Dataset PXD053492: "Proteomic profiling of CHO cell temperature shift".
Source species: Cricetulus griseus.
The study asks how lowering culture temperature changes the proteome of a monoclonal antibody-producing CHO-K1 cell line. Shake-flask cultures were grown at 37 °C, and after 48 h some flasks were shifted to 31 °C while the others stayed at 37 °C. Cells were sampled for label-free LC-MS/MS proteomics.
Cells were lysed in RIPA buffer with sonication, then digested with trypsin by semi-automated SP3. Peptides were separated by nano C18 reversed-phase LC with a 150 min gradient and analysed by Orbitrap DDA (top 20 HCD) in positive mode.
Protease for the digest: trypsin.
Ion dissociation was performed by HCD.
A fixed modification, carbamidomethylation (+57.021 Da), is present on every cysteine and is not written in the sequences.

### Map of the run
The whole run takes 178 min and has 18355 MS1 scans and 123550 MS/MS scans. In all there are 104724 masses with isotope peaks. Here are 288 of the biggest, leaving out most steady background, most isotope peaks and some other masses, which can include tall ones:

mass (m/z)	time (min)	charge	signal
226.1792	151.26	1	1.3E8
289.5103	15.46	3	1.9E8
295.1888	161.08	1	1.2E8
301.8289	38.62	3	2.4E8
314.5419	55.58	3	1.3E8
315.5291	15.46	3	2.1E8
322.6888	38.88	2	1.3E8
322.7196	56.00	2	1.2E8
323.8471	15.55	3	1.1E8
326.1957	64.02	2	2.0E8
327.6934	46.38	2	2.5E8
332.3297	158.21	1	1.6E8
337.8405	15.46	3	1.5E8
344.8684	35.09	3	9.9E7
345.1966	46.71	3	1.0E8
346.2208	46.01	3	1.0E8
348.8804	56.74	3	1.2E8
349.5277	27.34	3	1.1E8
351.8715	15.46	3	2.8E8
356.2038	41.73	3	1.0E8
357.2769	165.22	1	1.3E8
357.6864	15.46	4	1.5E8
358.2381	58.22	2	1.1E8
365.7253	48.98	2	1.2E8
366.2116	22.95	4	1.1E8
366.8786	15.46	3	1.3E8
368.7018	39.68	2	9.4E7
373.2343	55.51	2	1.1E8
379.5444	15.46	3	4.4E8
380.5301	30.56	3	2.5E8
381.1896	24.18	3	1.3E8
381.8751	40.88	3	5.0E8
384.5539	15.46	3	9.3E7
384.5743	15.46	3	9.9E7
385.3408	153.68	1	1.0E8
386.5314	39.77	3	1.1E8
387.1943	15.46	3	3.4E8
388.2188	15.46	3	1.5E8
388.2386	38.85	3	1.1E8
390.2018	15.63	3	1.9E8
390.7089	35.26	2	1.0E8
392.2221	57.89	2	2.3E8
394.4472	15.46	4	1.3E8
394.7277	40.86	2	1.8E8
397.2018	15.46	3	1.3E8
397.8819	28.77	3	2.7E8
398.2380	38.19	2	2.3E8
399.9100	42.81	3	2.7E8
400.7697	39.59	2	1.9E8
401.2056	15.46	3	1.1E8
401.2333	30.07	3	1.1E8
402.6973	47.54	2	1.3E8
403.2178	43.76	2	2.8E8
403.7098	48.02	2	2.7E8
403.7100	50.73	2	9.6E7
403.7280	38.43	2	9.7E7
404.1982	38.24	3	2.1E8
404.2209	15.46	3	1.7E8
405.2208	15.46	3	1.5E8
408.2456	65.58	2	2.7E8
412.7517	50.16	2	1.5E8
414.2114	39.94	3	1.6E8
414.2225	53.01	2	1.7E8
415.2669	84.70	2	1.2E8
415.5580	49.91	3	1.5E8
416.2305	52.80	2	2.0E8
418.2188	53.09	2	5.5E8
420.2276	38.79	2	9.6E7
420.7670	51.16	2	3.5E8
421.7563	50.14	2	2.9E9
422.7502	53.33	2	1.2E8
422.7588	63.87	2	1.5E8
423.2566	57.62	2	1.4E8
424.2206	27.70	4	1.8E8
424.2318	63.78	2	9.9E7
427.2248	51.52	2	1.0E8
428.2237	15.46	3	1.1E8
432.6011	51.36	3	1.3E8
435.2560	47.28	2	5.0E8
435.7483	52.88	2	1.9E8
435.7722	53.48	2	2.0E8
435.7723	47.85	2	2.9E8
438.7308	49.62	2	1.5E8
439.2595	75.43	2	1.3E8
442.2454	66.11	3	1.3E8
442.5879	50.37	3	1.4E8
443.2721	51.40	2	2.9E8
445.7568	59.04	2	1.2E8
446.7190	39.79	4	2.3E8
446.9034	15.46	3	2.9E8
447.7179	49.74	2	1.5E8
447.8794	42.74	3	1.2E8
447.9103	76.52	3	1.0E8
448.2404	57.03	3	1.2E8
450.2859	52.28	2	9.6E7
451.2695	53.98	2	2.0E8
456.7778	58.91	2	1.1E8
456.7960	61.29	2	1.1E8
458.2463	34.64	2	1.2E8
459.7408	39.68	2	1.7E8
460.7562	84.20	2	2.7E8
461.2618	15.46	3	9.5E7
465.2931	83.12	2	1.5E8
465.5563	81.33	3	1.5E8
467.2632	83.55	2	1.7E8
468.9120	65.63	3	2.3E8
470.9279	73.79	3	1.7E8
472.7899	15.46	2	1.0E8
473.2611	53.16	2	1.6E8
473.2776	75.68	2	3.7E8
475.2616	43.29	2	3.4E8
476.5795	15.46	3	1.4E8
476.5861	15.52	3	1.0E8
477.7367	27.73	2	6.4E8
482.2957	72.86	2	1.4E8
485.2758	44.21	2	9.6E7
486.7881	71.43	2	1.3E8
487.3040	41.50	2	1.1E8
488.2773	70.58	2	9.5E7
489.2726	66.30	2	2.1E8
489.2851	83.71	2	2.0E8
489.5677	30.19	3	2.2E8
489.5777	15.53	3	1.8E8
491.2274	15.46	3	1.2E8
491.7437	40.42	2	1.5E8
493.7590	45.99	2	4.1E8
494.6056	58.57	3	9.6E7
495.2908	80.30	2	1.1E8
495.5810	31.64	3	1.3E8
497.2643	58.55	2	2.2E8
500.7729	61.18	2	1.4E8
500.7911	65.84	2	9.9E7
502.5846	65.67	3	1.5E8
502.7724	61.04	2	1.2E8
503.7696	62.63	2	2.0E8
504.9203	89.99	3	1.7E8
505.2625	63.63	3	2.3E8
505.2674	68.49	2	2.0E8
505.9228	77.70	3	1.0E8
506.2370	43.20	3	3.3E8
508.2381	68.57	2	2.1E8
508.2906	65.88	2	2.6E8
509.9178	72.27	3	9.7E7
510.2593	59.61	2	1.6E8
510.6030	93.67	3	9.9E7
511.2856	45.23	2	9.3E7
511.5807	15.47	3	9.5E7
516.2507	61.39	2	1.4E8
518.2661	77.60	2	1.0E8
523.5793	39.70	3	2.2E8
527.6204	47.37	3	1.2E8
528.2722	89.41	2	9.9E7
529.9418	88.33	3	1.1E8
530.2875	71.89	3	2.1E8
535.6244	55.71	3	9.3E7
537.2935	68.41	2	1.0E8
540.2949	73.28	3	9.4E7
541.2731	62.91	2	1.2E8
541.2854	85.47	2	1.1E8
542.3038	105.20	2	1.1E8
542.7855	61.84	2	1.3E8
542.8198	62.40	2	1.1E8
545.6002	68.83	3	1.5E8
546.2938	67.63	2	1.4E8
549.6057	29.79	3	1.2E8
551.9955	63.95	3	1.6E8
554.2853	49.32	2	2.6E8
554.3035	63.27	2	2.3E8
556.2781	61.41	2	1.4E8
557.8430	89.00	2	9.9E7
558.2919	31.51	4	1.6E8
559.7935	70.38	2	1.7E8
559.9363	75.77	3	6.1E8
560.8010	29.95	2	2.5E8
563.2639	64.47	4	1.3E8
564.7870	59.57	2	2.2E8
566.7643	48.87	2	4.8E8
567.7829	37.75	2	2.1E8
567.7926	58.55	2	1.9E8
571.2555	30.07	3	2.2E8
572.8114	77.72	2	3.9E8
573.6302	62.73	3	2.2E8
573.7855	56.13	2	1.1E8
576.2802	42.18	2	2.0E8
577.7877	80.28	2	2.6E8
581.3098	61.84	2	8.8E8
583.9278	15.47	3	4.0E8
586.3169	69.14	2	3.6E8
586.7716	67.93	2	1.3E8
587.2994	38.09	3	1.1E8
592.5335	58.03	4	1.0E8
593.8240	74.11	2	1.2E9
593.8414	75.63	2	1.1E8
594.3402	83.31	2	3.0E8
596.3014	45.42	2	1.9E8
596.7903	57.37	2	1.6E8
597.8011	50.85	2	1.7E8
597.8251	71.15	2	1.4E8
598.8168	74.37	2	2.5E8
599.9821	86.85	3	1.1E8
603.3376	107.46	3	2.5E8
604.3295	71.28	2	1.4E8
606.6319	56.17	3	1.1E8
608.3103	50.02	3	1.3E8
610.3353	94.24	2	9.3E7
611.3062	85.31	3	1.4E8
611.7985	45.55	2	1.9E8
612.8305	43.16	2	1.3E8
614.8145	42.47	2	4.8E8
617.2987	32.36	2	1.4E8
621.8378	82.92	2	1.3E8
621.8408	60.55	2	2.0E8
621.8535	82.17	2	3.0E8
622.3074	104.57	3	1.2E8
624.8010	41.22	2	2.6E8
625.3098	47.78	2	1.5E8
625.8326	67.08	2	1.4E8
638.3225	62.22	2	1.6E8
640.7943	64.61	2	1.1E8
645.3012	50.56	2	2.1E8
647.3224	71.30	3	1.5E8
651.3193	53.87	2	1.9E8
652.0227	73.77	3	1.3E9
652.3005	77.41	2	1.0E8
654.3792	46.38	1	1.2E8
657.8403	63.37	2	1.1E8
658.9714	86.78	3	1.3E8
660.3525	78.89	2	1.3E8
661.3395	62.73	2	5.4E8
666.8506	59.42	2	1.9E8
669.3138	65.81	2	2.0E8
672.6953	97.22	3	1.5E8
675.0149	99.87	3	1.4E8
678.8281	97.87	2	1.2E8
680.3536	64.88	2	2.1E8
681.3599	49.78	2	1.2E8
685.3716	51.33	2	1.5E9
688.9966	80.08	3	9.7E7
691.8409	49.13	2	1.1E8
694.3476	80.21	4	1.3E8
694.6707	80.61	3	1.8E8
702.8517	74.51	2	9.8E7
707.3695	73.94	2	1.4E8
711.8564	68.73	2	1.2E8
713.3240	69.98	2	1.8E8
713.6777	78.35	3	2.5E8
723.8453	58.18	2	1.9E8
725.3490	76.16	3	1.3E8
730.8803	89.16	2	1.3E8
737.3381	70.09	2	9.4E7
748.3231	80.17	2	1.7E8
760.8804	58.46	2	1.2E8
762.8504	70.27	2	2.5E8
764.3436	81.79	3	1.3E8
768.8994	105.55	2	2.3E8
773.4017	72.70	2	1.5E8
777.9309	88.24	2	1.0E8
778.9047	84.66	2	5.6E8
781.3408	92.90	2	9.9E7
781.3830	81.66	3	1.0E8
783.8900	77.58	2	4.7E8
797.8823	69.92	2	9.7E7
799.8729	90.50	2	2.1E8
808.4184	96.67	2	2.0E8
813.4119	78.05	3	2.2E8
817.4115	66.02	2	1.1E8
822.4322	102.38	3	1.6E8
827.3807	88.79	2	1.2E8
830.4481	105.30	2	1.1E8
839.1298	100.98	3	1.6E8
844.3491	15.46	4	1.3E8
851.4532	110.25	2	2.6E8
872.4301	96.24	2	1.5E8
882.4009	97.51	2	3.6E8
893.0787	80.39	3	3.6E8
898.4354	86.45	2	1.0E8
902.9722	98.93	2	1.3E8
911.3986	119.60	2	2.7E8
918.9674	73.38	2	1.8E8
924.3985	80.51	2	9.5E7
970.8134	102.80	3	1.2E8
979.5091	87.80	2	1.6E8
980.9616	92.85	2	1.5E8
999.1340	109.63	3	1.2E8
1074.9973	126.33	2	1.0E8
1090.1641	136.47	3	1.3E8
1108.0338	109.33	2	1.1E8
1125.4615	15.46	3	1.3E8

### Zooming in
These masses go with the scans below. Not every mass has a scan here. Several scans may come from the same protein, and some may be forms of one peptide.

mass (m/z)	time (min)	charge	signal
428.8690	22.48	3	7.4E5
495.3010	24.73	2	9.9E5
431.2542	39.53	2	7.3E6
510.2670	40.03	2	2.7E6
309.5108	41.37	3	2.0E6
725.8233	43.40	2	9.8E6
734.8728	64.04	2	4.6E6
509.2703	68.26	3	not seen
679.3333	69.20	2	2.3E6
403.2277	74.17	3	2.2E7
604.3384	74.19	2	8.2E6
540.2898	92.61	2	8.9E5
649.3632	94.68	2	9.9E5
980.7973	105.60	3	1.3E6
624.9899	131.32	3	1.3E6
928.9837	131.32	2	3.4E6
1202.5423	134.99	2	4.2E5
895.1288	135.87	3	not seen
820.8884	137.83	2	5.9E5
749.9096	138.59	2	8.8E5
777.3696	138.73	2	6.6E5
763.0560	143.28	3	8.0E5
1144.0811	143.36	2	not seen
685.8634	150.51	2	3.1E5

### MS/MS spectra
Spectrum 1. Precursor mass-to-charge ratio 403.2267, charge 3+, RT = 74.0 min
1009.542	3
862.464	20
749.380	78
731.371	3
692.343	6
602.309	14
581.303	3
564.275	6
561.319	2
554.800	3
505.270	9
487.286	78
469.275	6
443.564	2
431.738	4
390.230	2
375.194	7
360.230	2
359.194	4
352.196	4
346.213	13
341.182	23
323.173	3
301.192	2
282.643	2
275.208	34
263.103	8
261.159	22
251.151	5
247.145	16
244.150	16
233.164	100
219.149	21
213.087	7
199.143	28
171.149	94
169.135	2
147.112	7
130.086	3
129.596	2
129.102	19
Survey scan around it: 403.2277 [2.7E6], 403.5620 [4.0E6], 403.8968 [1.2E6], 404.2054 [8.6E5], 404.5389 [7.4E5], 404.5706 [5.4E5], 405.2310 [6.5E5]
What it could be: {"VVFIFDPDKK": "99%"}
Protein: Peroxiredoxin-6 (Prdx6, A0A8C2LBB3)
Ions assigned:
ion	m/z
y1-H2O	129.102
y2-NH3++	129.596
y1-NH3	130.086
y1	147.112
a2	171.149
b2	199.143
internal DP	213.087
internal VF-CO	219.149
internal FI-CO	233.164
y4++	244.150
internal VF	247.145
internal FI	261.159
internal FD	263.103
y2	275.208
internal PDK	341.182
b3	346.213
internal VFI	360.230
y6++	375.194
y3	390.230
y7++	431.738
y4-H2O	469.275
y4	487.286
y8++	505.270
y9++	554.800
y5	602.309
y6-H2O	731.371
y6	749.380
y7	862.464
y8	1009.542

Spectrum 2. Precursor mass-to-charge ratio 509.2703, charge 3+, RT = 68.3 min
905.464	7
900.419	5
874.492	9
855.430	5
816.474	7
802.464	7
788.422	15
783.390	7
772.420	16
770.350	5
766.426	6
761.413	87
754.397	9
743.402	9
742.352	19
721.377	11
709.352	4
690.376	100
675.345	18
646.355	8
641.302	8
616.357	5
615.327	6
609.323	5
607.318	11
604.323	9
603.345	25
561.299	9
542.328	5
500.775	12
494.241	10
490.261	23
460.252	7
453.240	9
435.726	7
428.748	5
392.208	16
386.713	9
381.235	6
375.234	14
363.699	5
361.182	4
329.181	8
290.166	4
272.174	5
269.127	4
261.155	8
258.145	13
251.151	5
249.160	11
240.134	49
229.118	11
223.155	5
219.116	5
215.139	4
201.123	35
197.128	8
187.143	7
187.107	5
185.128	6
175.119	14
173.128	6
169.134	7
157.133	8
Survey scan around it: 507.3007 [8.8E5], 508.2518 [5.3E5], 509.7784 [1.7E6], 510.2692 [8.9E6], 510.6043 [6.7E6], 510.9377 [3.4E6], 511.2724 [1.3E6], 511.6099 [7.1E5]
What it could be: {"IDHQLFPATLENK": "99%"}
Protein: threonine--tRNA ligase (Tars3, A0A8C2MPQ3)
Ions assigned:
ion	m/z
a2	201.123
b2	229.118
y2	261.155
y6-H2O++	329.181
y7++	386.713
y8++	460.252
b4	494.241
y5	604.323
b5	607.318
y7	772.420

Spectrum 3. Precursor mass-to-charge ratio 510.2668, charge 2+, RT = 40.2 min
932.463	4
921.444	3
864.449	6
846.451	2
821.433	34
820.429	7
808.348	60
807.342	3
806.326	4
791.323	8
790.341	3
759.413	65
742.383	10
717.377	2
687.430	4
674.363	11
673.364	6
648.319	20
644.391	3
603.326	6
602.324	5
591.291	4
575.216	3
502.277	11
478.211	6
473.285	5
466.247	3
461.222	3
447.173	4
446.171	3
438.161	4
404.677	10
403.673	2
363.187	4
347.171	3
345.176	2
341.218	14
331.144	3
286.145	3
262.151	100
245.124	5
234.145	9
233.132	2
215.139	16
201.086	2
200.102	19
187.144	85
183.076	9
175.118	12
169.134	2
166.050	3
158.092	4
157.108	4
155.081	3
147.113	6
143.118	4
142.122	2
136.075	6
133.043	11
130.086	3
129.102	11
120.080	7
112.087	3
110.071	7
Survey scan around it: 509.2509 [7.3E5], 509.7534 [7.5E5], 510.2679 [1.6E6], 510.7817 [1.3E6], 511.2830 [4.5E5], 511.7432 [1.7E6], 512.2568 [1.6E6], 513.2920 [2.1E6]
What it could be: {"AQFAEAVQR": "90%"}
Protein: E3 UFM1-protein ligase 1 (Ufl1, A0A8C2LM00)
Ions assigned:
ion	m/z
imm. R-NH3	112.087
imm. F	120.080
y1-H2O	157.108
y1-NH3	158.092
y1	175.118
b2-NH3	183.076
b2	200.102
b3	347.171
y4	473.285
y5	602.324
y6	673.364
y7	820.429

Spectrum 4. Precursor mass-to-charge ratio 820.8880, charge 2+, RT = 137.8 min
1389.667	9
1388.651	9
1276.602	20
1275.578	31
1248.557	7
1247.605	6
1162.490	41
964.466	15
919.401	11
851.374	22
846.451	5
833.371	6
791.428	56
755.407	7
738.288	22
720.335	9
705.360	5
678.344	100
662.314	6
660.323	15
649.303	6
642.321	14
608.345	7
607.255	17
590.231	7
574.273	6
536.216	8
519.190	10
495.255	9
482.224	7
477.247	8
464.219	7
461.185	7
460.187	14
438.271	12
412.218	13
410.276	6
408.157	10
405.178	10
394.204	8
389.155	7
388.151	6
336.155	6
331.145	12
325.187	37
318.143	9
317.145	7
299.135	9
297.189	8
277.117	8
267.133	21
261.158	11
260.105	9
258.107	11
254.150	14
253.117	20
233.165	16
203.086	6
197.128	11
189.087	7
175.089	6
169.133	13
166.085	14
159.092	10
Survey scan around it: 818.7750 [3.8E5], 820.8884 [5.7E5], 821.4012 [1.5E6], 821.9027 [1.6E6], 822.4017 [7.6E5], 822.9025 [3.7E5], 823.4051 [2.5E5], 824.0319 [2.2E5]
What it could be: {"FHDFLGDSWGILFS": "70%"}
Protein: Peroxiredoxin-6 (Prdx6, A0A8C2LBB3), if the peptide is right
Ions assigned:
ion	m/z
imm. W	159.092
y2	253.117
b5	660.323
b8	919.401
b10	1162.490
b11	1275.578
b12	1388.651

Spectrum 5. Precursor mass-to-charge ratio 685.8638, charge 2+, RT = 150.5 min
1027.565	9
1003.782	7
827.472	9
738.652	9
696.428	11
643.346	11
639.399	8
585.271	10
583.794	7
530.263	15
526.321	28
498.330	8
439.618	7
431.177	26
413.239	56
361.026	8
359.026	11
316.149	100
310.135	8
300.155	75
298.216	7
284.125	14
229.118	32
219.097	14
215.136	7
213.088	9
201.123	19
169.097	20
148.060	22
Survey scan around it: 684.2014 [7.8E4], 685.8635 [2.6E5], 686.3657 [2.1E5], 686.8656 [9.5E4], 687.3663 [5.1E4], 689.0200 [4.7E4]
What it could be: {"DLAILLGMLDPAE": "99%"}
Protein: Peroxiredoxin-6 (Prdx6, A0A8C2LBB3)
Ions assigned:
ion	m/z
y1	148.060
internal PA	169.097
a2	201.123
internal DP	213.088
y2	219.097
b2	229.118
internal DPA	284.125
b3	300.155
y3	316.149
b4	413.239
y4	431.177
a5	498.330
b5	526.321
b7	696.428
b8	827.472

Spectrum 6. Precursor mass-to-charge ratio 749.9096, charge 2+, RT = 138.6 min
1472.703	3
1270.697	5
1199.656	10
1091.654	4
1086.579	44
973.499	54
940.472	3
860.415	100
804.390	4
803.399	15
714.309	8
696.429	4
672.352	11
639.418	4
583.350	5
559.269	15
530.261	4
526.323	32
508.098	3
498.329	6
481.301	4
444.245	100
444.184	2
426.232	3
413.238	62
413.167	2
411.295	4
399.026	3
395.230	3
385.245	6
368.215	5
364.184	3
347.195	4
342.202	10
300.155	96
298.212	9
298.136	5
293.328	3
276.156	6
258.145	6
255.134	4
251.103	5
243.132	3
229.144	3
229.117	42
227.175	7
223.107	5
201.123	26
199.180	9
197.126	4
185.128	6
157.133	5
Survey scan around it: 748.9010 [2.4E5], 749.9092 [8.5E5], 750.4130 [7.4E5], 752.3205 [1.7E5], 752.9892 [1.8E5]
Against scan 5, this peptide measures about 128.09 Da heavier. Shared peaks include scan 5's b2, b3, b4, b5 and b7. Shifted by that mass: scan 5's y1 to 276.156 (y2 here), y2 to 347.195 (y3 here), y3 to 444.245 (y4 here), y4 to 559.269 (y5 here).
What it could be: {"DLAILLGMLDPAEK": "99%"}
Protein: Peroxiredoxin-6 (Prdx6, A0A8C2LBB3)
Ions assigned:
ion	m/z
internal LA-CO	157.133
internal LA	185.128
internal IL-CO	199.180
a2	201.123
internal IL	227.175
b2	229.117
y2-H2O	258.145
y2	276.156
internal PAE	298.136
internal LAI	298.212
b3	300.155
y3	347.195
a4	385.245
b4-H2O	395.230
internal LAIL	411.295
internal DPAE	413.167
b4	413.238
y4-H2O	426.232
y4	444.245
a5	498.329
b5	526.323
y5	559.269
b6	639.418
y6	672.352
b7	696.429
y7	803.399
y8	860.415
y9	973.499
y10	1086.579
y11	1199.656
y12	1270.697

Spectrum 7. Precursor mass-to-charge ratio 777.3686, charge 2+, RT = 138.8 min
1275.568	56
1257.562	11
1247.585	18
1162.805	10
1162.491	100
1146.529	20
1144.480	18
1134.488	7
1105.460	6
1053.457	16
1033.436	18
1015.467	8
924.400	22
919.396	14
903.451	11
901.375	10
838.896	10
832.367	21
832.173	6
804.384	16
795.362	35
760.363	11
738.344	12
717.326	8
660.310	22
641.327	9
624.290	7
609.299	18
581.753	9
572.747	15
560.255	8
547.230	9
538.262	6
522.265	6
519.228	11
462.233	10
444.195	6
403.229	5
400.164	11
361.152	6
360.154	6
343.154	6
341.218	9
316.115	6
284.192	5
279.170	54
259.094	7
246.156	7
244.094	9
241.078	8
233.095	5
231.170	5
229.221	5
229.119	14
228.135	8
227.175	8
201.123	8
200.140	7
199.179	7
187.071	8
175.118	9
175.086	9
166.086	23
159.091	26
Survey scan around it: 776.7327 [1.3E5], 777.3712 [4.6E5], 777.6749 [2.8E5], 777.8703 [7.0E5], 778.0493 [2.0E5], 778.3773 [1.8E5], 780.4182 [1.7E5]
What it could be: {"FHDFLGDSWGILF": "99%"}
Protein: Peroxiredoxin-6 (Prdx6, A0A8C2LBB3)
Ions assigned:
ion	m/z
imm. W	159.091
y1	166.086
internal IL-CO	199.179
internal IL	227.175
y2	279.170
b3	400.164
b4	547.230
b10-H2O++	572.747
b10++	581.753
b5	660.310
b6	717.326
b7	832.367
b8-H2O	901.375
b8	919.396
b9	1105.460
b10-H2O	1144.480
b10	1162.491
a11	1247.585
b11-H2O	1257.562
b11	1275.568

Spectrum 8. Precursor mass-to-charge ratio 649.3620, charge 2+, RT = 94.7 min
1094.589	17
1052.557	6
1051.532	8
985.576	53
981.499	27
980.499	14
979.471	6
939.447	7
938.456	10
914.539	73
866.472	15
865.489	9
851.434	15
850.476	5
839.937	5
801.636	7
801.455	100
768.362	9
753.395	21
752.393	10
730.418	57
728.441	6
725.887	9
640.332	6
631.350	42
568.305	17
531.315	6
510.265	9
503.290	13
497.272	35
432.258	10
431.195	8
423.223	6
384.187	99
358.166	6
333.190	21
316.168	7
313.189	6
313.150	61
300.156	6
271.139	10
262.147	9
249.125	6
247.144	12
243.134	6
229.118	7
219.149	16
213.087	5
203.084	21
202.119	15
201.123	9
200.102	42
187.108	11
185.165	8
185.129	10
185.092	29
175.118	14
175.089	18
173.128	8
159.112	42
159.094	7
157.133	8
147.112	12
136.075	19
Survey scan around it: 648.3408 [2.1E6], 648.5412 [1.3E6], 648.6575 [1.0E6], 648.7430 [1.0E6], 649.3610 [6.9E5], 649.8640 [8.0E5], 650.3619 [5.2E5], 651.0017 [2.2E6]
What it could be: {"[+42.0106]-AAQALAVQAVASR": "99%"}
Protein: threonine--tRNA ligase (Tars3, A0A8C2MPQ3)
Ions assigned:
ion	m/z
internal AL-CO	157.133
y1	175.118
b2	185.092
internal AL	185.129
internal AQ	200.102
y2	262.147
internal AQA	271.139
b3	313.150
internal QAL	313.189
y3	333.190
b4	384.187
y4	432.258
b5	497.272
y5	503.290
b6	568.305
y6	631.350
y7	730.418
y8	801.455
b9	866.472
y9	914.539
y10	985.576

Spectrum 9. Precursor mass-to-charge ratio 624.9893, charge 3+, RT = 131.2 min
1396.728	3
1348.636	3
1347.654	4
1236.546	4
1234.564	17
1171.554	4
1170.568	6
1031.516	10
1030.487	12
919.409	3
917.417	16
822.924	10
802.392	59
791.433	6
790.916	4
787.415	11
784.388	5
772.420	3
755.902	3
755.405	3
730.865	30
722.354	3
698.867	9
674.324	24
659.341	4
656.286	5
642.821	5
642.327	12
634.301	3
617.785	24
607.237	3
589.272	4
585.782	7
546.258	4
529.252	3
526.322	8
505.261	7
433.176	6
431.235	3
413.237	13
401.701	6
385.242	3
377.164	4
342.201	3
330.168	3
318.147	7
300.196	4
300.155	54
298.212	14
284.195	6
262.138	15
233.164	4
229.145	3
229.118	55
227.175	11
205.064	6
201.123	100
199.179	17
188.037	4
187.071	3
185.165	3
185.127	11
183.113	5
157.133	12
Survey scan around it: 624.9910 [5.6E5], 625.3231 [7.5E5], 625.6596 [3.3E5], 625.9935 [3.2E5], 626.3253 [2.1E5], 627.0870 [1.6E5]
Against scan 6, this peptide measures about 374.14 Da heavier. The peaks in common include scan 6's b2, b3, b4 and b5. Shifted by that mass: scan 6's y8 to 1234.564 (y11 here), y9 to 1347.654 (y12 here).
What it could be: {"DLAILLGM[+15.9949]LDPAEKDDK": "99%"}
Protein: Peroxiredoxin-6 (Prdx6, A0A8C2LBB3)
Ions assigned:
ion	m/z
internal LA-CO	157.133
internal LA	185.127
internal IL-CO	199.179
a2	201.123
internal GM[+15.9949]	205.064
internal IL	227.175
b2	229.118
y2	262.138
internal LLG	284.195
internal LAI	298.212
b3	300.155
internal LGM[+15.9949]	318.147
y3	377.164
a4	385.242
y7++	401.701
b4	413.237
internal GM[+15.9949]LD	433.176
y4	505.261
b5	526.322
y11-CH4SO++	585.782
y10++	589.272
y11++	617.785
y5	634.301
y12-CH4SO++	642.327
internal PAEKDD	656.286
y12++	674.324
y13-CH4SO++	698.867
y13-NH3++	722.354
y13++	730.865
y14-CH4SO++	755.405
y14-CH4SO++ isotope	755.902
y7-H2O	784.388
y14++	787.415
y7	802.392
y15++	822.924
y8	917.417
y9	1030.487
y11	1234.564
y12	1347.654
y13-CH4SO	1396.728

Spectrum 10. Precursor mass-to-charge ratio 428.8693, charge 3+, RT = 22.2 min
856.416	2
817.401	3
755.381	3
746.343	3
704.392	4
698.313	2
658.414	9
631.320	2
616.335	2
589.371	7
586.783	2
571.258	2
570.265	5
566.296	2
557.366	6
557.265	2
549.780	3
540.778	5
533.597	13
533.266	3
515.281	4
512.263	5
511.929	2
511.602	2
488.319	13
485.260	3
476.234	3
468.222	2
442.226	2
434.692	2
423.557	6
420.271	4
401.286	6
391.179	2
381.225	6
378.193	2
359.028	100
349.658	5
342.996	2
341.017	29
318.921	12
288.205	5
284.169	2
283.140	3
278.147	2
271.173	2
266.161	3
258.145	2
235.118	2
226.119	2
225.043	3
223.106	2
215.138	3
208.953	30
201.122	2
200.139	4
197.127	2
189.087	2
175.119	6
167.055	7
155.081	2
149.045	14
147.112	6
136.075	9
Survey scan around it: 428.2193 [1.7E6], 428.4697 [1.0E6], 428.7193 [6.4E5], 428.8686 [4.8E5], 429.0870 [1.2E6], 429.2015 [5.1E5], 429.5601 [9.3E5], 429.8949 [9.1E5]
What it could be: {"GPQNAADSYPHK": "90%"}
Protein: Pleiotropic regulator 1 (Plrg1, A0A8C2M149)
Ions assigned:
ion	m/z
imm. Y	136.075
y1	147.112
b2	155.081
b3	283.140
y2	284.169
y3	381.225
b5	468.222
y5	631.320
y6	746.343
Looks chimeric with: HKSETDTSLIR [z=3] - y1 175.119, b2 266.161, y2 288.205, y3 401.286, y4 488.319, b6 698.313, y6 704.392

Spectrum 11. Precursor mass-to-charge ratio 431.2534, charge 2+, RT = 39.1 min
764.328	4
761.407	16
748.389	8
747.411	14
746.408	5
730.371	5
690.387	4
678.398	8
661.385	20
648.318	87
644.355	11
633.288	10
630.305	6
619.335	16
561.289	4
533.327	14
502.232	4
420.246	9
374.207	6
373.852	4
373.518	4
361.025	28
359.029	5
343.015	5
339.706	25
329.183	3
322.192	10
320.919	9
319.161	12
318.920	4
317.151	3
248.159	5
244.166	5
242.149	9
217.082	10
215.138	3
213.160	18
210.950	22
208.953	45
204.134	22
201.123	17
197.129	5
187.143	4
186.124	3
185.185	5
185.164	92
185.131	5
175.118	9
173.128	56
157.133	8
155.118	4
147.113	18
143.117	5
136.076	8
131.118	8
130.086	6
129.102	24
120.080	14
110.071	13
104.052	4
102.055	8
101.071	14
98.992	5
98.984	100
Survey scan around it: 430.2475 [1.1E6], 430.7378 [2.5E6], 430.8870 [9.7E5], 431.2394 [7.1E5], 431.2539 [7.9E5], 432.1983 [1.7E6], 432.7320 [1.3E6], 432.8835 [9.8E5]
What it could be: {"SLQLTATK": "98%"}
Protein: Peroxiredoxin-6 (Prdx6, A0A8C2LBB3)
Ions assigned:
ion	m/z
imm. Q	101.071
y1-H2O	129.102
y1-NH3	130.086
y1	147.113
a2	173.128
b2	201.123
y2	248.159
y6-H2O++	322.192
b3	329.183
y4	420.246
y5	533.327
y6-NH3	644.355
y6	661.385

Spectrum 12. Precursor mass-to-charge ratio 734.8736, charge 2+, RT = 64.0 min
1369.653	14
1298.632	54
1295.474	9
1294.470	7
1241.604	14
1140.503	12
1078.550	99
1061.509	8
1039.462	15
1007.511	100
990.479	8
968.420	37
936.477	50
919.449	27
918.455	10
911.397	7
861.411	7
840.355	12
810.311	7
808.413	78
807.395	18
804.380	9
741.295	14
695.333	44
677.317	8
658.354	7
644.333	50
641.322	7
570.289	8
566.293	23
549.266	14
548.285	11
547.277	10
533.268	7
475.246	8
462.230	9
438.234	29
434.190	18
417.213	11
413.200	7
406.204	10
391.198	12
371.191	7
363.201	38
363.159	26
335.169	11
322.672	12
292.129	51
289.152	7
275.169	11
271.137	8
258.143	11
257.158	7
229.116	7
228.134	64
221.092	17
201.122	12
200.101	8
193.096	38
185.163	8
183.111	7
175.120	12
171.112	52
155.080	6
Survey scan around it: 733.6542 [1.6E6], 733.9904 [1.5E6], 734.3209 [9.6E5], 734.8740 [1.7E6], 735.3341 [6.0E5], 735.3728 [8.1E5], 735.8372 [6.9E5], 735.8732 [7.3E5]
What it could be: {"VAGYAAQLEQYQK": "99%"}
Protein: Alpha-soluble NSF attachment protein isoform X2 (Napa, A0A8C2LIB4)
Ions assigned:
ion	m/z
b2	171.112
internal GY-CO	193.096
internal AQ	200.101
internal GY	221.092
b3	228.134
y2-H2O	257.158
y2-NH3	258.143
internal AAQ	271.137
y2	275.169
internal QY	292.129
a4	363.201
internal QLE	371.191
b4	391.198
y3	438.234
b5	462.230
b6	533.268
y4-NH3	549.266
y4	566.293
y5-H2O	677.317
y5	695.333
y6	808.413
y7-H2O	918.455
y7-NH3	919.449
y7	936.477
y8-NH3	990.479
y8	1007.511
y9-NH3	1061.509
y9	1078.550
y10	1241.604
y11	1298.632
y12	1369.653

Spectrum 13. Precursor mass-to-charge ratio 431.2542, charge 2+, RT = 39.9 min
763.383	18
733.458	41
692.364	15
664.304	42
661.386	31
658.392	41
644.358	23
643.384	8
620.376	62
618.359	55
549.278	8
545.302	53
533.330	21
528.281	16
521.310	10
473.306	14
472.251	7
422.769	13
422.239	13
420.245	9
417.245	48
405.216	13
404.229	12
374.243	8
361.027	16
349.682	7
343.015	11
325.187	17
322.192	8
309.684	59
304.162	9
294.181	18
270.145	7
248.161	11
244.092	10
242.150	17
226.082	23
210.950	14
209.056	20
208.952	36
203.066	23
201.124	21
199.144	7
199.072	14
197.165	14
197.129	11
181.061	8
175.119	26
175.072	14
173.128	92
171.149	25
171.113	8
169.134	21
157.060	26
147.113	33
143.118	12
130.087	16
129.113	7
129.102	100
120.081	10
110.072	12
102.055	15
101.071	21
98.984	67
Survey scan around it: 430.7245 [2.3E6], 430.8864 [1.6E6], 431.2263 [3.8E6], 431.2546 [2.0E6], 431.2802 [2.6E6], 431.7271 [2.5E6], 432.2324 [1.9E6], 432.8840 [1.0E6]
Same precursor as scan 11. Recurring here: that scan's b2, y1, y2, y4, y5 and y6.
What it could be: {"SLQLTATK": "98%"}
Protein: Peroxiredoxin-6 (Prdx6, A0A8C2LBB3)
Ions assigned:
ion	m/z
imm. Q	101.071
y1-H2O	129.102
y1-NH3	130.087
y1	147.113
a2	173.128
b2	201.124
y2	248.161
y6-H2O++	322.192
y4	420.245
y5	533.330
y6-H2O	643.384
y6-NH3	644.358
y6	661.386

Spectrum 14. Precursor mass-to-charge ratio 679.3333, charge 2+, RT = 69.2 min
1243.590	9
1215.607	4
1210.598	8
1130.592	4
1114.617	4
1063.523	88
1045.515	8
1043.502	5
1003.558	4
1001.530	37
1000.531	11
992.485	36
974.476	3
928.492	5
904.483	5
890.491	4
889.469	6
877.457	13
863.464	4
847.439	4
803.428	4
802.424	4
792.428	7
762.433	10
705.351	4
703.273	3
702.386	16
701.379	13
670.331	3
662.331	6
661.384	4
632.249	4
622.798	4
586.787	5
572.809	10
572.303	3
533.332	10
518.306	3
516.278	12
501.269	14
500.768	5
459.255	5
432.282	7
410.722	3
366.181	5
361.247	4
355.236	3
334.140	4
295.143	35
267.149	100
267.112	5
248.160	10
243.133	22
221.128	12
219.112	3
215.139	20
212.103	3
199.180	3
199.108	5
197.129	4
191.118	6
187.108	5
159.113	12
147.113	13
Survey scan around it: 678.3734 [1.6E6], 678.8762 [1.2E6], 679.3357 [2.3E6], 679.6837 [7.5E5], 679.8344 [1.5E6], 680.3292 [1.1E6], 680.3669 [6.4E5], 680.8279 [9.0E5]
What it could be: {"FFADDTQTALTK": "99%"}
Protein: E3 UFM1-protein ligase 1 (Ufl1, A0A8C2LM00)
Ions assigned:
ion	m/z
y1	147.113
internal FA-CO	191.118
internal LT-H2O	197.129
internal LT	215.139
internal FA	219.112
y2	248.160
a2	267.149
b2	295.143
internal FAD	334.140
y3	361.247
b3	366.181
y4	432.282
y5	533.332
y6	661.384
precursor-H2O++	670.331
y7	762.433
y8	877.457
y9-H2O	974.476
y9	992.485
y10-H2O	1045.515
y10	1063.523
y11	1210.598
Looks chimeric with: TFLRPSPEDEAIYGPNTK [z=3] - y4 459.255, y5 516.278, b4 518.306, y7 792.428, y8 863.464, b8 928.492, b11 1243.590

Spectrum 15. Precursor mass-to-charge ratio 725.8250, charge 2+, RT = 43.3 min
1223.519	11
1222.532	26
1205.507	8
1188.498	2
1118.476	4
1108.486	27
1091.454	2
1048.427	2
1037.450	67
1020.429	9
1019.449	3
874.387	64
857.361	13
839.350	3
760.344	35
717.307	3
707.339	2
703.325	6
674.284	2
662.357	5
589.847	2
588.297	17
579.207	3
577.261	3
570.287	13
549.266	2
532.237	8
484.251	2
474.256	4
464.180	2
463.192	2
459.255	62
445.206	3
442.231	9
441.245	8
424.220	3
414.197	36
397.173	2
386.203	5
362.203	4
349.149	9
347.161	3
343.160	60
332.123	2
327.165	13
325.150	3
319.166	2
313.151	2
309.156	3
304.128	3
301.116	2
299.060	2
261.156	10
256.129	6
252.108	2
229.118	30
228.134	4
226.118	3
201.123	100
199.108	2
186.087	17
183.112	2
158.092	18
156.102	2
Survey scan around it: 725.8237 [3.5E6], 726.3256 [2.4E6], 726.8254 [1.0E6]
What it could be: {"DINAYNGDEPTNK": "99%"}
Protein: Peroxiredoxin-6 (Prdx6, A0A8C2LBB3)
Ions assigned:
ion	m/z
internal NA-CO	158.092
internal NA	186.087
internal PT	199.108
a2	201.123
internal IN	228.134
b2	229.118
y2	261.156
internal PTN	313.151
b3-H2O	325.150
b3	343.160
internal NAY	349.149
y3	362.203
a4	386.203
b4-NH3	397.173
b4	414.197
y4-H2O	441.245
y4-NH3	442.231
y4	459.255
internal NAYN	463.192
a5	549.266
y5-H2O	570.287
b5	577.261
y5	588.297
y6	703.325
precursor-NH3++	717.307
y7	760.344
y8-NH3	857.361
y8	874.387
y9-H2O	1019.449
y9-NH3	1020.429
y9	1037.450
y10-NH3	1091.454
y10	1108.486
y11-NH3	1205.507
y11	1222.532

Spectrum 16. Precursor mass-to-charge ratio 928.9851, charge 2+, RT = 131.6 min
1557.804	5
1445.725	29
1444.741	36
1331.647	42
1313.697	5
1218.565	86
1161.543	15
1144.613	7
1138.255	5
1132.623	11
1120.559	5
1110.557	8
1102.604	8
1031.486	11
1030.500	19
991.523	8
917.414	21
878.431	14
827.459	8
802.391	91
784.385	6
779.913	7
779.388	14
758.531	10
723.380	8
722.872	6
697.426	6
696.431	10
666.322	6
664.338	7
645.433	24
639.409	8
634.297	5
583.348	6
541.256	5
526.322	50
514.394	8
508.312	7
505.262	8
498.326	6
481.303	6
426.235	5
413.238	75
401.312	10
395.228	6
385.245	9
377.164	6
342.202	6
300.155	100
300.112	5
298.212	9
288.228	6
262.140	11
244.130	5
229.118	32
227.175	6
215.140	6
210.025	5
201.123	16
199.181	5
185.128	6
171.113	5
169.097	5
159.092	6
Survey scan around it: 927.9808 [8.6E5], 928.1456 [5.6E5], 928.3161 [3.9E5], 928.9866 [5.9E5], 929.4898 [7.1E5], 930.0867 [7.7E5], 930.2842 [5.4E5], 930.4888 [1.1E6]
Relative to scan 9, this peptide measures about 15.99 Da lighter. Recurring here: that scan's b5, y2, y3, y4, y5, y7, y8 and y9. Shifted by that mass, divided by the ion's charge: that scan's y11 to 1218.565, y12 to 1331.647, y12++ to 666.322, y13++ to 722.872.
What it could be: {"DLAILLGMLDPAEKDDK": "99%"}
Protein: Peroxiredoxin-6 (Prdx6, A0A8C2LBB3)
Ions assigned:
ion	m/z
internal PA	169.097
internal LG	171.113
internal LA	185.128
internal IL-CO	199.181
a2	201.123
internal IL	227.175
b2	229.118
y2-H2O	244.130
y2	262.140
internal LAI	298.212
b3	300.155
y3	377.164
a4	385.245
b4-H2O	395.228
b4	413.238
internal PAEK	426.235
a5	498.326
y4	505.262
b5-H2O	508.312
b5	526.322
internal PAEKD	541.256
y5	634.297
b6	639.409
y12++	666.322
b7	696.431
y13++	722.872
y13++ isotope	723.380
y7-H2O	784.385
y7	802.391
b8	827.459
y8	917.414
y9	1030.500
y10	1161.543
y11	1218.565
y12	1331.647
y13	1444.741
y14	1557.804

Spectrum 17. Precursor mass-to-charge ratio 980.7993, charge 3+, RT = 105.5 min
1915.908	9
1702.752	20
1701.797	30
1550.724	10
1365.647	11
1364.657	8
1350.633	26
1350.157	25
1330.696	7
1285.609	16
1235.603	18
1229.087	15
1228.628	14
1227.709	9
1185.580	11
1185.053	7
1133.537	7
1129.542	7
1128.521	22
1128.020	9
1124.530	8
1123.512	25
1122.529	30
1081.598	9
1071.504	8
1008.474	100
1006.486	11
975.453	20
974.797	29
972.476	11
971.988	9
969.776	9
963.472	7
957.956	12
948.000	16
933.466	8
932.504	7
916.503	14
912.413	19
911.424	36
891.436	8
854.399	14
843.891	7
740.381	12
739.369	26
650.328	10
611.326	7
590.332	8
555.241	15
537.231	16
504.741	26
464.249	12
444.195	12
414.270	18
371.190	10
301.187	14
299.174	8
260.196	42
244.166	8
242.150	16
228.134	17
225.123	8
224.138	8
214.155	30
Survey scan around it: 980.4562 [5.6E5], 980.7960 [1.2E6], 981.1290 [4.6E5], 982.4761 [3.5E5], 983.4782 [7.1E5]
What it could be: {"QLENSLNEFGEKWELNPGDGAFYGPK selected as M+1": "90%"}
Protein: threonine--tRNA ligase (Tars1, G3HIQ0)
Ions assigned:
ion	m/z
a2	214.155
b2-H2O	224.138
b2-NH3	225.123
internal LN	228.134
b2	242.150
y2	244.166
y3	301.187
b3	371.190
y4	464.249
y10++	504.741
b5-NH3	555.241
y5	611.326
y7	739.369
b14-H2O++	843.891
y8	854.399
y9	911.424
b16-NH3++	957.956
precursor-NH3+++	974.797
y18++	1006.486
y10	1008.474
y11	1122.529
y20++	1128.020
y20++ isotope	1128.521
b20++	1129.542
y12	1235.603
y13	1364.657
y14	1550.724

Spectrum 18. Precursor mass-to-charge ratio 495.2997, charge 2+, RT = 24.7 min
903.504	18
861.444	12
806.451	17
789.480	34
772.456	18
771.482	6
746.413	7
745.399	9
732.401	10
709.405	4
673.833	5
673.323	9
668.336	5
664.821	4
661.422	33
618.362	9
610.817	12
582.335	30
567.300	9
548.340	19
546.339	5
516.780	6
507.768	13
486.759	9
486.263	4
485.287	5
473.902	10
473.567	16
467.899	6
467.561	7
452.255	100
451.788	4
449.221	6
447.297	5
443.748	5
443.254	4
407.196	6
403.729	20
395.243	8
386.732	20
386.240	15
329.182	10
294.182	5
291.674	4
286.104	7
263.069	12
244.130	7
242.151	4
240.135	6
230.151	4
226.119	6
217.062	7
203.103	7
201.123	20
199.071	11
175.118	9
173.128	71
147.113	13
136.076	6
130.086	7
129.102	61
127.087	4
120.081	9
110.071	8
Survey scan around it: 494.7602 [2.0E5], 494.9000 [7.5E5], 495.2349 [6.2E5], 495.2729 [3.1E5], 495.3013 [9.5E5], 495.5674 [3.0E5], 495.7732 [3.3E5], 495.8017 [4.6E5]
Compared with scan 13, the neutral mass is about 128.09 Da heavier. The peaks in common include that scan's b2 and y1. Moved by the same mass: that scan's y4 to 548.340 (y5 here), y5 to 661.422 (y6 here), y6 to 789.480 (y7 here).
What it could be: {"SLQLTATKK": "99%"}
Protein: Peroxiredoxin-6 (Prdx6, A0A8C2LBB3)
Ions assigned:
ion	m/z
y1-H2O	129.102
y1-NH3	130.086
y1	147.113
a2	173.128
b2	201.123
b3	329.182
y7-H2O++	386.240
y7-NH3++	386.732
y7++	395.243
y4	447.297
y8++	451.788
y5	548.340
y6	661.422
y7-NH3	772.456
y7	789.480

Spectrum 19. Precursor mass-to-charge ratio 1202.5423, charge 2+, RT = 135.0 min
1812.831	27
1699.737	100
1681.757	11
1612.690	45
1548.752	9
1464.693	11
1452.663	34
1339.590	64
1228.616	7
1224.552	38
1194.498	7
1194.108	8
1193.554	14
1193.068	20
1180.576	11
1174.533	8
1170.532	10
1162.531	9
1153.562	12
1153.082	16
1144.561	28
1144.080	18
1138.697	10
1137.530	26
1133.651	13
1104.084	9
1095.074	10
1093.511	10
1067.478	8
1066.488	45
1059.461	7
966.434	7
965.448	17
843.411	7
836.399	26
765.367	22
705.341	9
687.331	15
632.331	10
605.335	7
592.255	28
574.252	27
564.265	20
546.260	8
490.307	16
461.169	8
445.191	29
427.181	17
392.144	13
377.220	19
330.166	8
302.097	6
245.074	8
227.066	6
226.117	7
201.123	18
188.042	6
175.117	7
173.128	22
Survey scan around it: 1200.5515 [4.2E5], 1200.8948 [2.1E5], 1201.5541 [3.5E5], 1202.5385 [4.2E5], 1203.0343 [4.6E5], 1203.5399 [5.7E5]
What it could be: {"SIEDFLSCLDSATEACDIMVK": "99%"}
Protein: E3 UFM1-protein ligase 1 (Ufl1, A0A8C2LM00)
Ions assigned:
ion	m/z
a2	173.128
b2	201.123
b3	330.166
y3	377.220
internal EDF	392.144
b4-H2O	427.181
b4	445.191
y4	490.307
a5	564.265
b5-H2O	574.252
b5	592.255
y5	605.335
b6-H2O	687.331
b6	705.341
y6	765.367
y7	836.399
y8	965.448
y9	1066.488
y10	1137.530
b10-H2O	1162.531
precursor-H2O++	1193.554
y11	1224.552
y12	1339.590
y13	1452.663
y14	1612.690
y15	1699.737
y16	1812.831

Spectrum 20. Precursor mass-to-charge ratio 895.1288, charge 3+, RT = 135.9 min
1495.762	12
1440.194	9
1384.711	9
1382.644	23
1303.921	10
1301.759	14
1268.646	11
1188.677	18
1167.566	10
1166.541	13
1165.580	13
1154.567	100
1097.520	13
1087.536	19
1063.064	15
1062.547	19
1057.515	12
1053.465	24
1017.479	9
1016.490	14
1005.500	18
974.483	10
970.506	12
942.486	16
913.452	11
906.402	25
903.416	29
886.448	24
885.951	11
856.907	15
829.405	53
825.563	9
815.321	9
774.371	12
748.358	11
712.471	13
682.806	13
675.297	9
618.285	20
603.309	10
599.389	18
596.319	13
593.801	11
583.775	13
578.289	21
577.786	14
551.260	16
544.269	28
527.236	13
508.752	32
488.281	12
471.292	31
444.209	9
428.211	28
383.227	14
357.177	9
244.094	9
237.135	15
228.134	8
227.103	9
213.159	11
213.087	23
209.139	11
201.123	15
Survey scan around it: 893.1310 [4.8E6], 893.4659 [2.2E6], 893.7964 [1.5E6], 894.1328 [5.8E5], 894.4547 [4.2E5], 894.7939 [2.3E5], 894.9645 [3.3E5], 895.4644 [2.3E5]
What it could be: {"HVQDAPEEFISELAEYLIKPLNK": "90%"}
Protein: E3 UFM1-protein ligase 1 (Ufl1, A0A8C2LM00)
Ions assigned:
ion	m/z
a2	209.139
b2	237.135
y4	471.292
b9++	527.236
b5	551.260
b10++	583.775
y5	599.389
b11-H2O++	618.285
b12-H2O++	682.806
y6	712.471
b13++	748.358
y7	825.563
b8	906.402
b9	1053.465
b10	1166.541
y10	1188.677
y11	1301.759
b12	1382.644

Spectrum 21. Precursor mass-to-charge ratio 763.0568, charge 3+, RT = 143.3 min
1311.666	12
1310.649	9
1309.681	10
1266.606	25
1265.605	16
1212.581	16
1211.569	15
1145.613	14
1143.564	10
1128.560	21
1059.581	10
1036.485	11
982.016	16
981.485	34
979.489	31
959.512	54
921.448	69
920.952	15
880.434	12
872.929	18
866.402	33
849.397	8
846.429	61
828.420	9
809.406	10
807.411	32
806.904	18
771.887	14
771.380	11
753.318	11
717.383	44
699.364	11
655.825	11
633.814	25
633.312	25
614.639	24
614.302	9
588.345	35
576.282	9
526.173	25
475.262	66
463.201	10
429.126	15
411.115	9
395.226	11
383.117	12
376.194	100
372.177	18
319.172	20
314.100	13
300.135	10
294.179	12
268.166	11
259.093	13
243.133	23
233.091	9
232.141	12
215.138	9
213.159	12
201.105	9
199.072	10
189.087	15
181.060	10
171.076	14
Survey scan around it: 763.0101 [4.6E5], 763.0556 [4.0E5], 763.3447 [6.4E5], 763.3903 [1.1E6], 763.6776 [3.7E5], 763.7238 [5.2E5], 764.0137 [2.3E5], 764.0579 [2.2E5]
What it could be: {"YGFQEQLLYSVLEELVGSGR": "99%"}
Protein: E3 UFM1-protein ligase 1 (Ufl1, A0A8C2LM00)
Ions assigned:
ion	m/z
internal VL	213.159
internal LE-CO	215.138
y2	232.141
internal LE	243.133
internal EE	259.093
y3	319.172
internal LEE	372.177
y4	376.194
y5	475.262
y6	588.345
y7	717.383
b6	753.318
y8-H2O	828.420
y8	846.429
b7	866.402
y9	959.512
b8	979.489
y11	1145.613
b10-H2O	1211.569
b10-H2O isotope	1212.581
b11-H2O	1310.649
Looks chimeric with: ESDDPMAYIHFTAEGEVTFK [z=3] - y2 294.179, y3 395.226, y7 809.406, y8 880.434, y9 981.485, y10 1128.560

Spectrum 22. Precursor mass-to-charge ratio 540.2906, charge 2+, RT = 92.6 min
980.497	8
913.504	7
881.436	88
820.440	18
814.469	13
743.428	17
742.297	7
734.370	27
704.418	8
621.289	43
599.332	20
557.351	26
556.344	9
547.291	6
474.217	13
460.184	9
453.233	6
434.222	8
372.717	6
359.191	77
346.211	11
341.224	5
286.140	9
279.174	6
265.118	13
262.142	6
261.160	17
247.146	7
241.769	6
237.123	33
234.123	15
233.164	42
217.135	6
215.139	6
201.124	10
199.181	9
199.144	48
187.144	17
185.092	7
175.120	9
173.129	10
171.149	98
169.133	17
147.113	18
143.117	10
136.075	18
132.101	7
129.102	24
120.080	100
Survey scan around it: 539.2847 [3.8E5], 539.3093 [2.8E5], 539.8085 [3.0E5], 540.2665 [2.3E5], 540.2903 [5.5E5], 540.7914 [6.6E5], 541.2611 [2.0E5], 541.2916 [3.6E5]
Compared with scan 1, the neutral mass is about 128.09 Da lighter. The peaks in common include that scan's b2, b3 and y1. Shifted by that mass: that scan's y3 to 262.142 (y2 here), y4 to 359.191 (y3 here), y5 to 474.217 (y4 here), y6 to 621.289 (y5 here), y7 to 734.370 (y6 here).
What it could be: {"VVFIFDPDK": "99%"}
Protein: Peroxiredoxin-6 (Prdx6, A0A8C2LBB3)
Ions assigned:
ion	m/z
imm. F	120.080
y1-H2O	129.102
y1	147.113
a2	171.149
b2	199.144
internal FI-CO	233.164
internal VF	247.146
internal FI	261.160
y2	262.142
b3	346.211
y3	359.191
y4	474.217
y5	621.289
y6	734.370
y7	881.436
y8	980.497

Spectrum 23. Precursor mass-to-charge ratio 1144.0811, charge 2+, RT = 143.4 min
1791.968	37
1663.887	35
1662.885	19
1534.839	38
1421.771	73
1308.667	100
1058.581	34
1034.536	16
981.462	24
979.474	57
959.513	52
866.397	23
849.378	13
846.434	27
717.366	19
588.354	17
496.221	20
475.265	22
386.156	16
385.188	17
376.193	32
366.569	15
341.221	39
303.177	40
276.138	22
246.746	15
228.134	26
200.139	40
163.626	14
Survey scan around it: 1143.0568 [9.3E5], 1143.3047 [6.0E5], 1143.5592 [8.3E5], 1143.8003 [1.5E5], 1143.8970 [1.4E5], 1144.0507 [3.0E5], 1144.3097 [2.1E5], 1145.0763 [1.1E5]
The same neutral mass as scan 21, at another charge and at about the same time. Recurring here: that scan's b7, b8, y4, y5, y6, y8 and y9.
What it could be: {"YGFQEQLLYSVLEELVGSGR": "99%"}
Protein: E3 UFM1-protein ligase 1 (Ufl1, A0A8C2LM00)
Ions assigned:
ion	m/z
y4	376.193
y5	475.265
b4	496.221
y6	588.354
y8	846.434
b7-NH3	849.378
b7	866.397
y9	959.513
b8	979.474
y10	1058.581
y12	1308.667
y13	1421.771
y14	1534.839
y15	1662.885
y15 isotope	1663.887
y16	1791.968

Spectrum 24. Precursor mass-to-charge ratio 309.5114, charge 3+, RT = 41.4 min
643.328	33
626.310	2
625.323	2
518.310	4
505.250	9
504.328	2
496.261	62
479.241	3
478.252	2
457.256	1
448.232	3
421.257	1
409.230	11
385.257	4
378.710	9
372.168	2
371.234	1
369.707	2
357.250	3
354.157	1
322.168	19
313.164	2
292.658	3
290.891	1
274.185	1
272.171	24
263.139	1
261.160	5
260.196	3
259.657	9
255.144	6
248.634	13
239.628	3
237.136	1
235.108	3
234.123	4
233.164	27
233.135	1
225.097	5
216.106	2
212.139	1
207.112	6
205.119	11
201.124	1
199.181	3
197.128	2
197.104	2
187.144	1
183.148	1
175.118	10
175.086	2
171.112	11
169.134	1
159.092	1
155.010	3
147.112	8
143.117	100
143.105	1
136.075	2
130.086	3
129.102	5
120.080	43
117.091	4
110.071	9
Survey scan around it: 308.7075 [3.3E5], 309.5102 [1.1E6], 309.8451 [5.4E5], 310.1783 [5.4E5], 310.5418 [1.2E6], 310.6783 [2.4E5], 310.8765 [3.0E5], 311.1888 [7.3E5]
What it could be: {"GILFSHPR": "99%"}
Protein: Peroxiredoxin-6 (Prdx6, A0A8C2LBB3)
Ions assigned:
ion	m/z
imm. H	110.071
imm. F	120.080
a2	143.117
b2	171.112
y1	175.118
internal SH-CO	197.104
y3++	205.119
internal FS-CO	207.112
internal SH	225.097
internal LF-CO	233.164
internal FS	235.108
y4-H2O++	239.628
y4++	248.634
y2-NH3	255.144
internal LF	261.160
y2	272.171
y5-H2O++	313.164
y5++	322.168
internal FSH-H2O	354.157
y6-H2O++	369.707
internal FSH	372.168
y6++	378.710
y3	409.230
y4-H2O	478.252
y4	496.261
y5-H2O	625.323
y5	643.328

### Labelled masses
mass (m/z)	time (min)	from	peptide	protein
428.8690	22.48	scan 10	GPQNAADSYPHK	Plrg1
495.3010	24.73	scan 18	SLQLTATKK	Prdx6
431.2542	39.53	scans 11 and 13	SLQLTATK	Prdx6
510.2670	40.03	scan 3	AQFAEAVQR	Ufl1
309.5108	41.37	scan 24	GILFSHPR	Prdx6
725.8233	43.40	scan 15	DINAYNGDEPTNK	Prdx6
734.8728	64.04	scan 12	VAGYAAQLEQYQK	Napa
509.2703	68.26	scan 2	IDHQLFPATLENK	Tars3
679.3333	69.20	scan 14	FFADDTQTALTK	Ufl1
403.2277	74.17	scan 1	VVFIFDPDKK	Prdx6
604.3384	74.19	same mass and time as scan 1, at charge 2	VVFIFDPDKK	Prdx6
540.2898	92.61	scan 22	VVFIFDPDK	Prdx6
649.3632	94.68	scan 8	[+42.0106]-AAQALAVQAVASR	Tars3
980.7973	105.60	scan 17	QLENSLNEFGEKWELNPGDGAFYGPK selected as M+1	Tars1
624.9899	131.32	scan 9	DLAILLGM[+15.9949]LDPAEKDDK	Prdx6
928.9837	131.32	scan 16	DLAILLGMLDPAEKDDK	Prdx6
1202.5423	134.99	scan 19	SIEDFLSCLDSATEACDIMVK	Ufl1
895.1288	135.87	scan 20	HVQDAPEEFISELAEYLIKPLNK	Ufl1
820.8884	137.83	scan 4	FHDFLGDSWGILFS (uncertain)	Prdx6, if the peptide is right
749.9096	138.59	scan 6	DLAILLGMLDPAEK	Prdx6
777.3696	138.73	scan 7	FHDFLGDSWGILF	Prdx6
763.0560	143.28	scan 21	YGFQEQLLYSVLEELVGSGR	Ufl1
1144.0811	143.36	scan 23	YGFQEQLLYSVLEELVGSGR	Ufl1
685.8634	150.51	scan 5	DLAILLGMLDPAE	Prdx6

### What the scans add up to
- Scans 1, 5, 6, 7, 9, 11, 13, 15, 16, 18, 22 and 24: 10 peptides of Peroxiredoxin-6 (Prdx6, A0A8C2LBB3). These scans cover residues 25-41, 85-97, 109-125, 133-142 and 166-174 of its 224 residues. Scan 4 may belong here too.
- Scans 2 and 8: 2 peptides of threonine--tRNA ligase (Tars3, A0A8C2MPQ3). These scans cover residues 2-14 and 133-145 of its 791 residues.
- Scans 3, 14, 19, 20, 21 and 23: 5 peptides of E3 UFM1-protein ligase 1 (Ufl1, A0A8C2LM00). These scans cover residues 18-26, 210-229, 489-511, 559-570 and 633-653 of its 793 residues.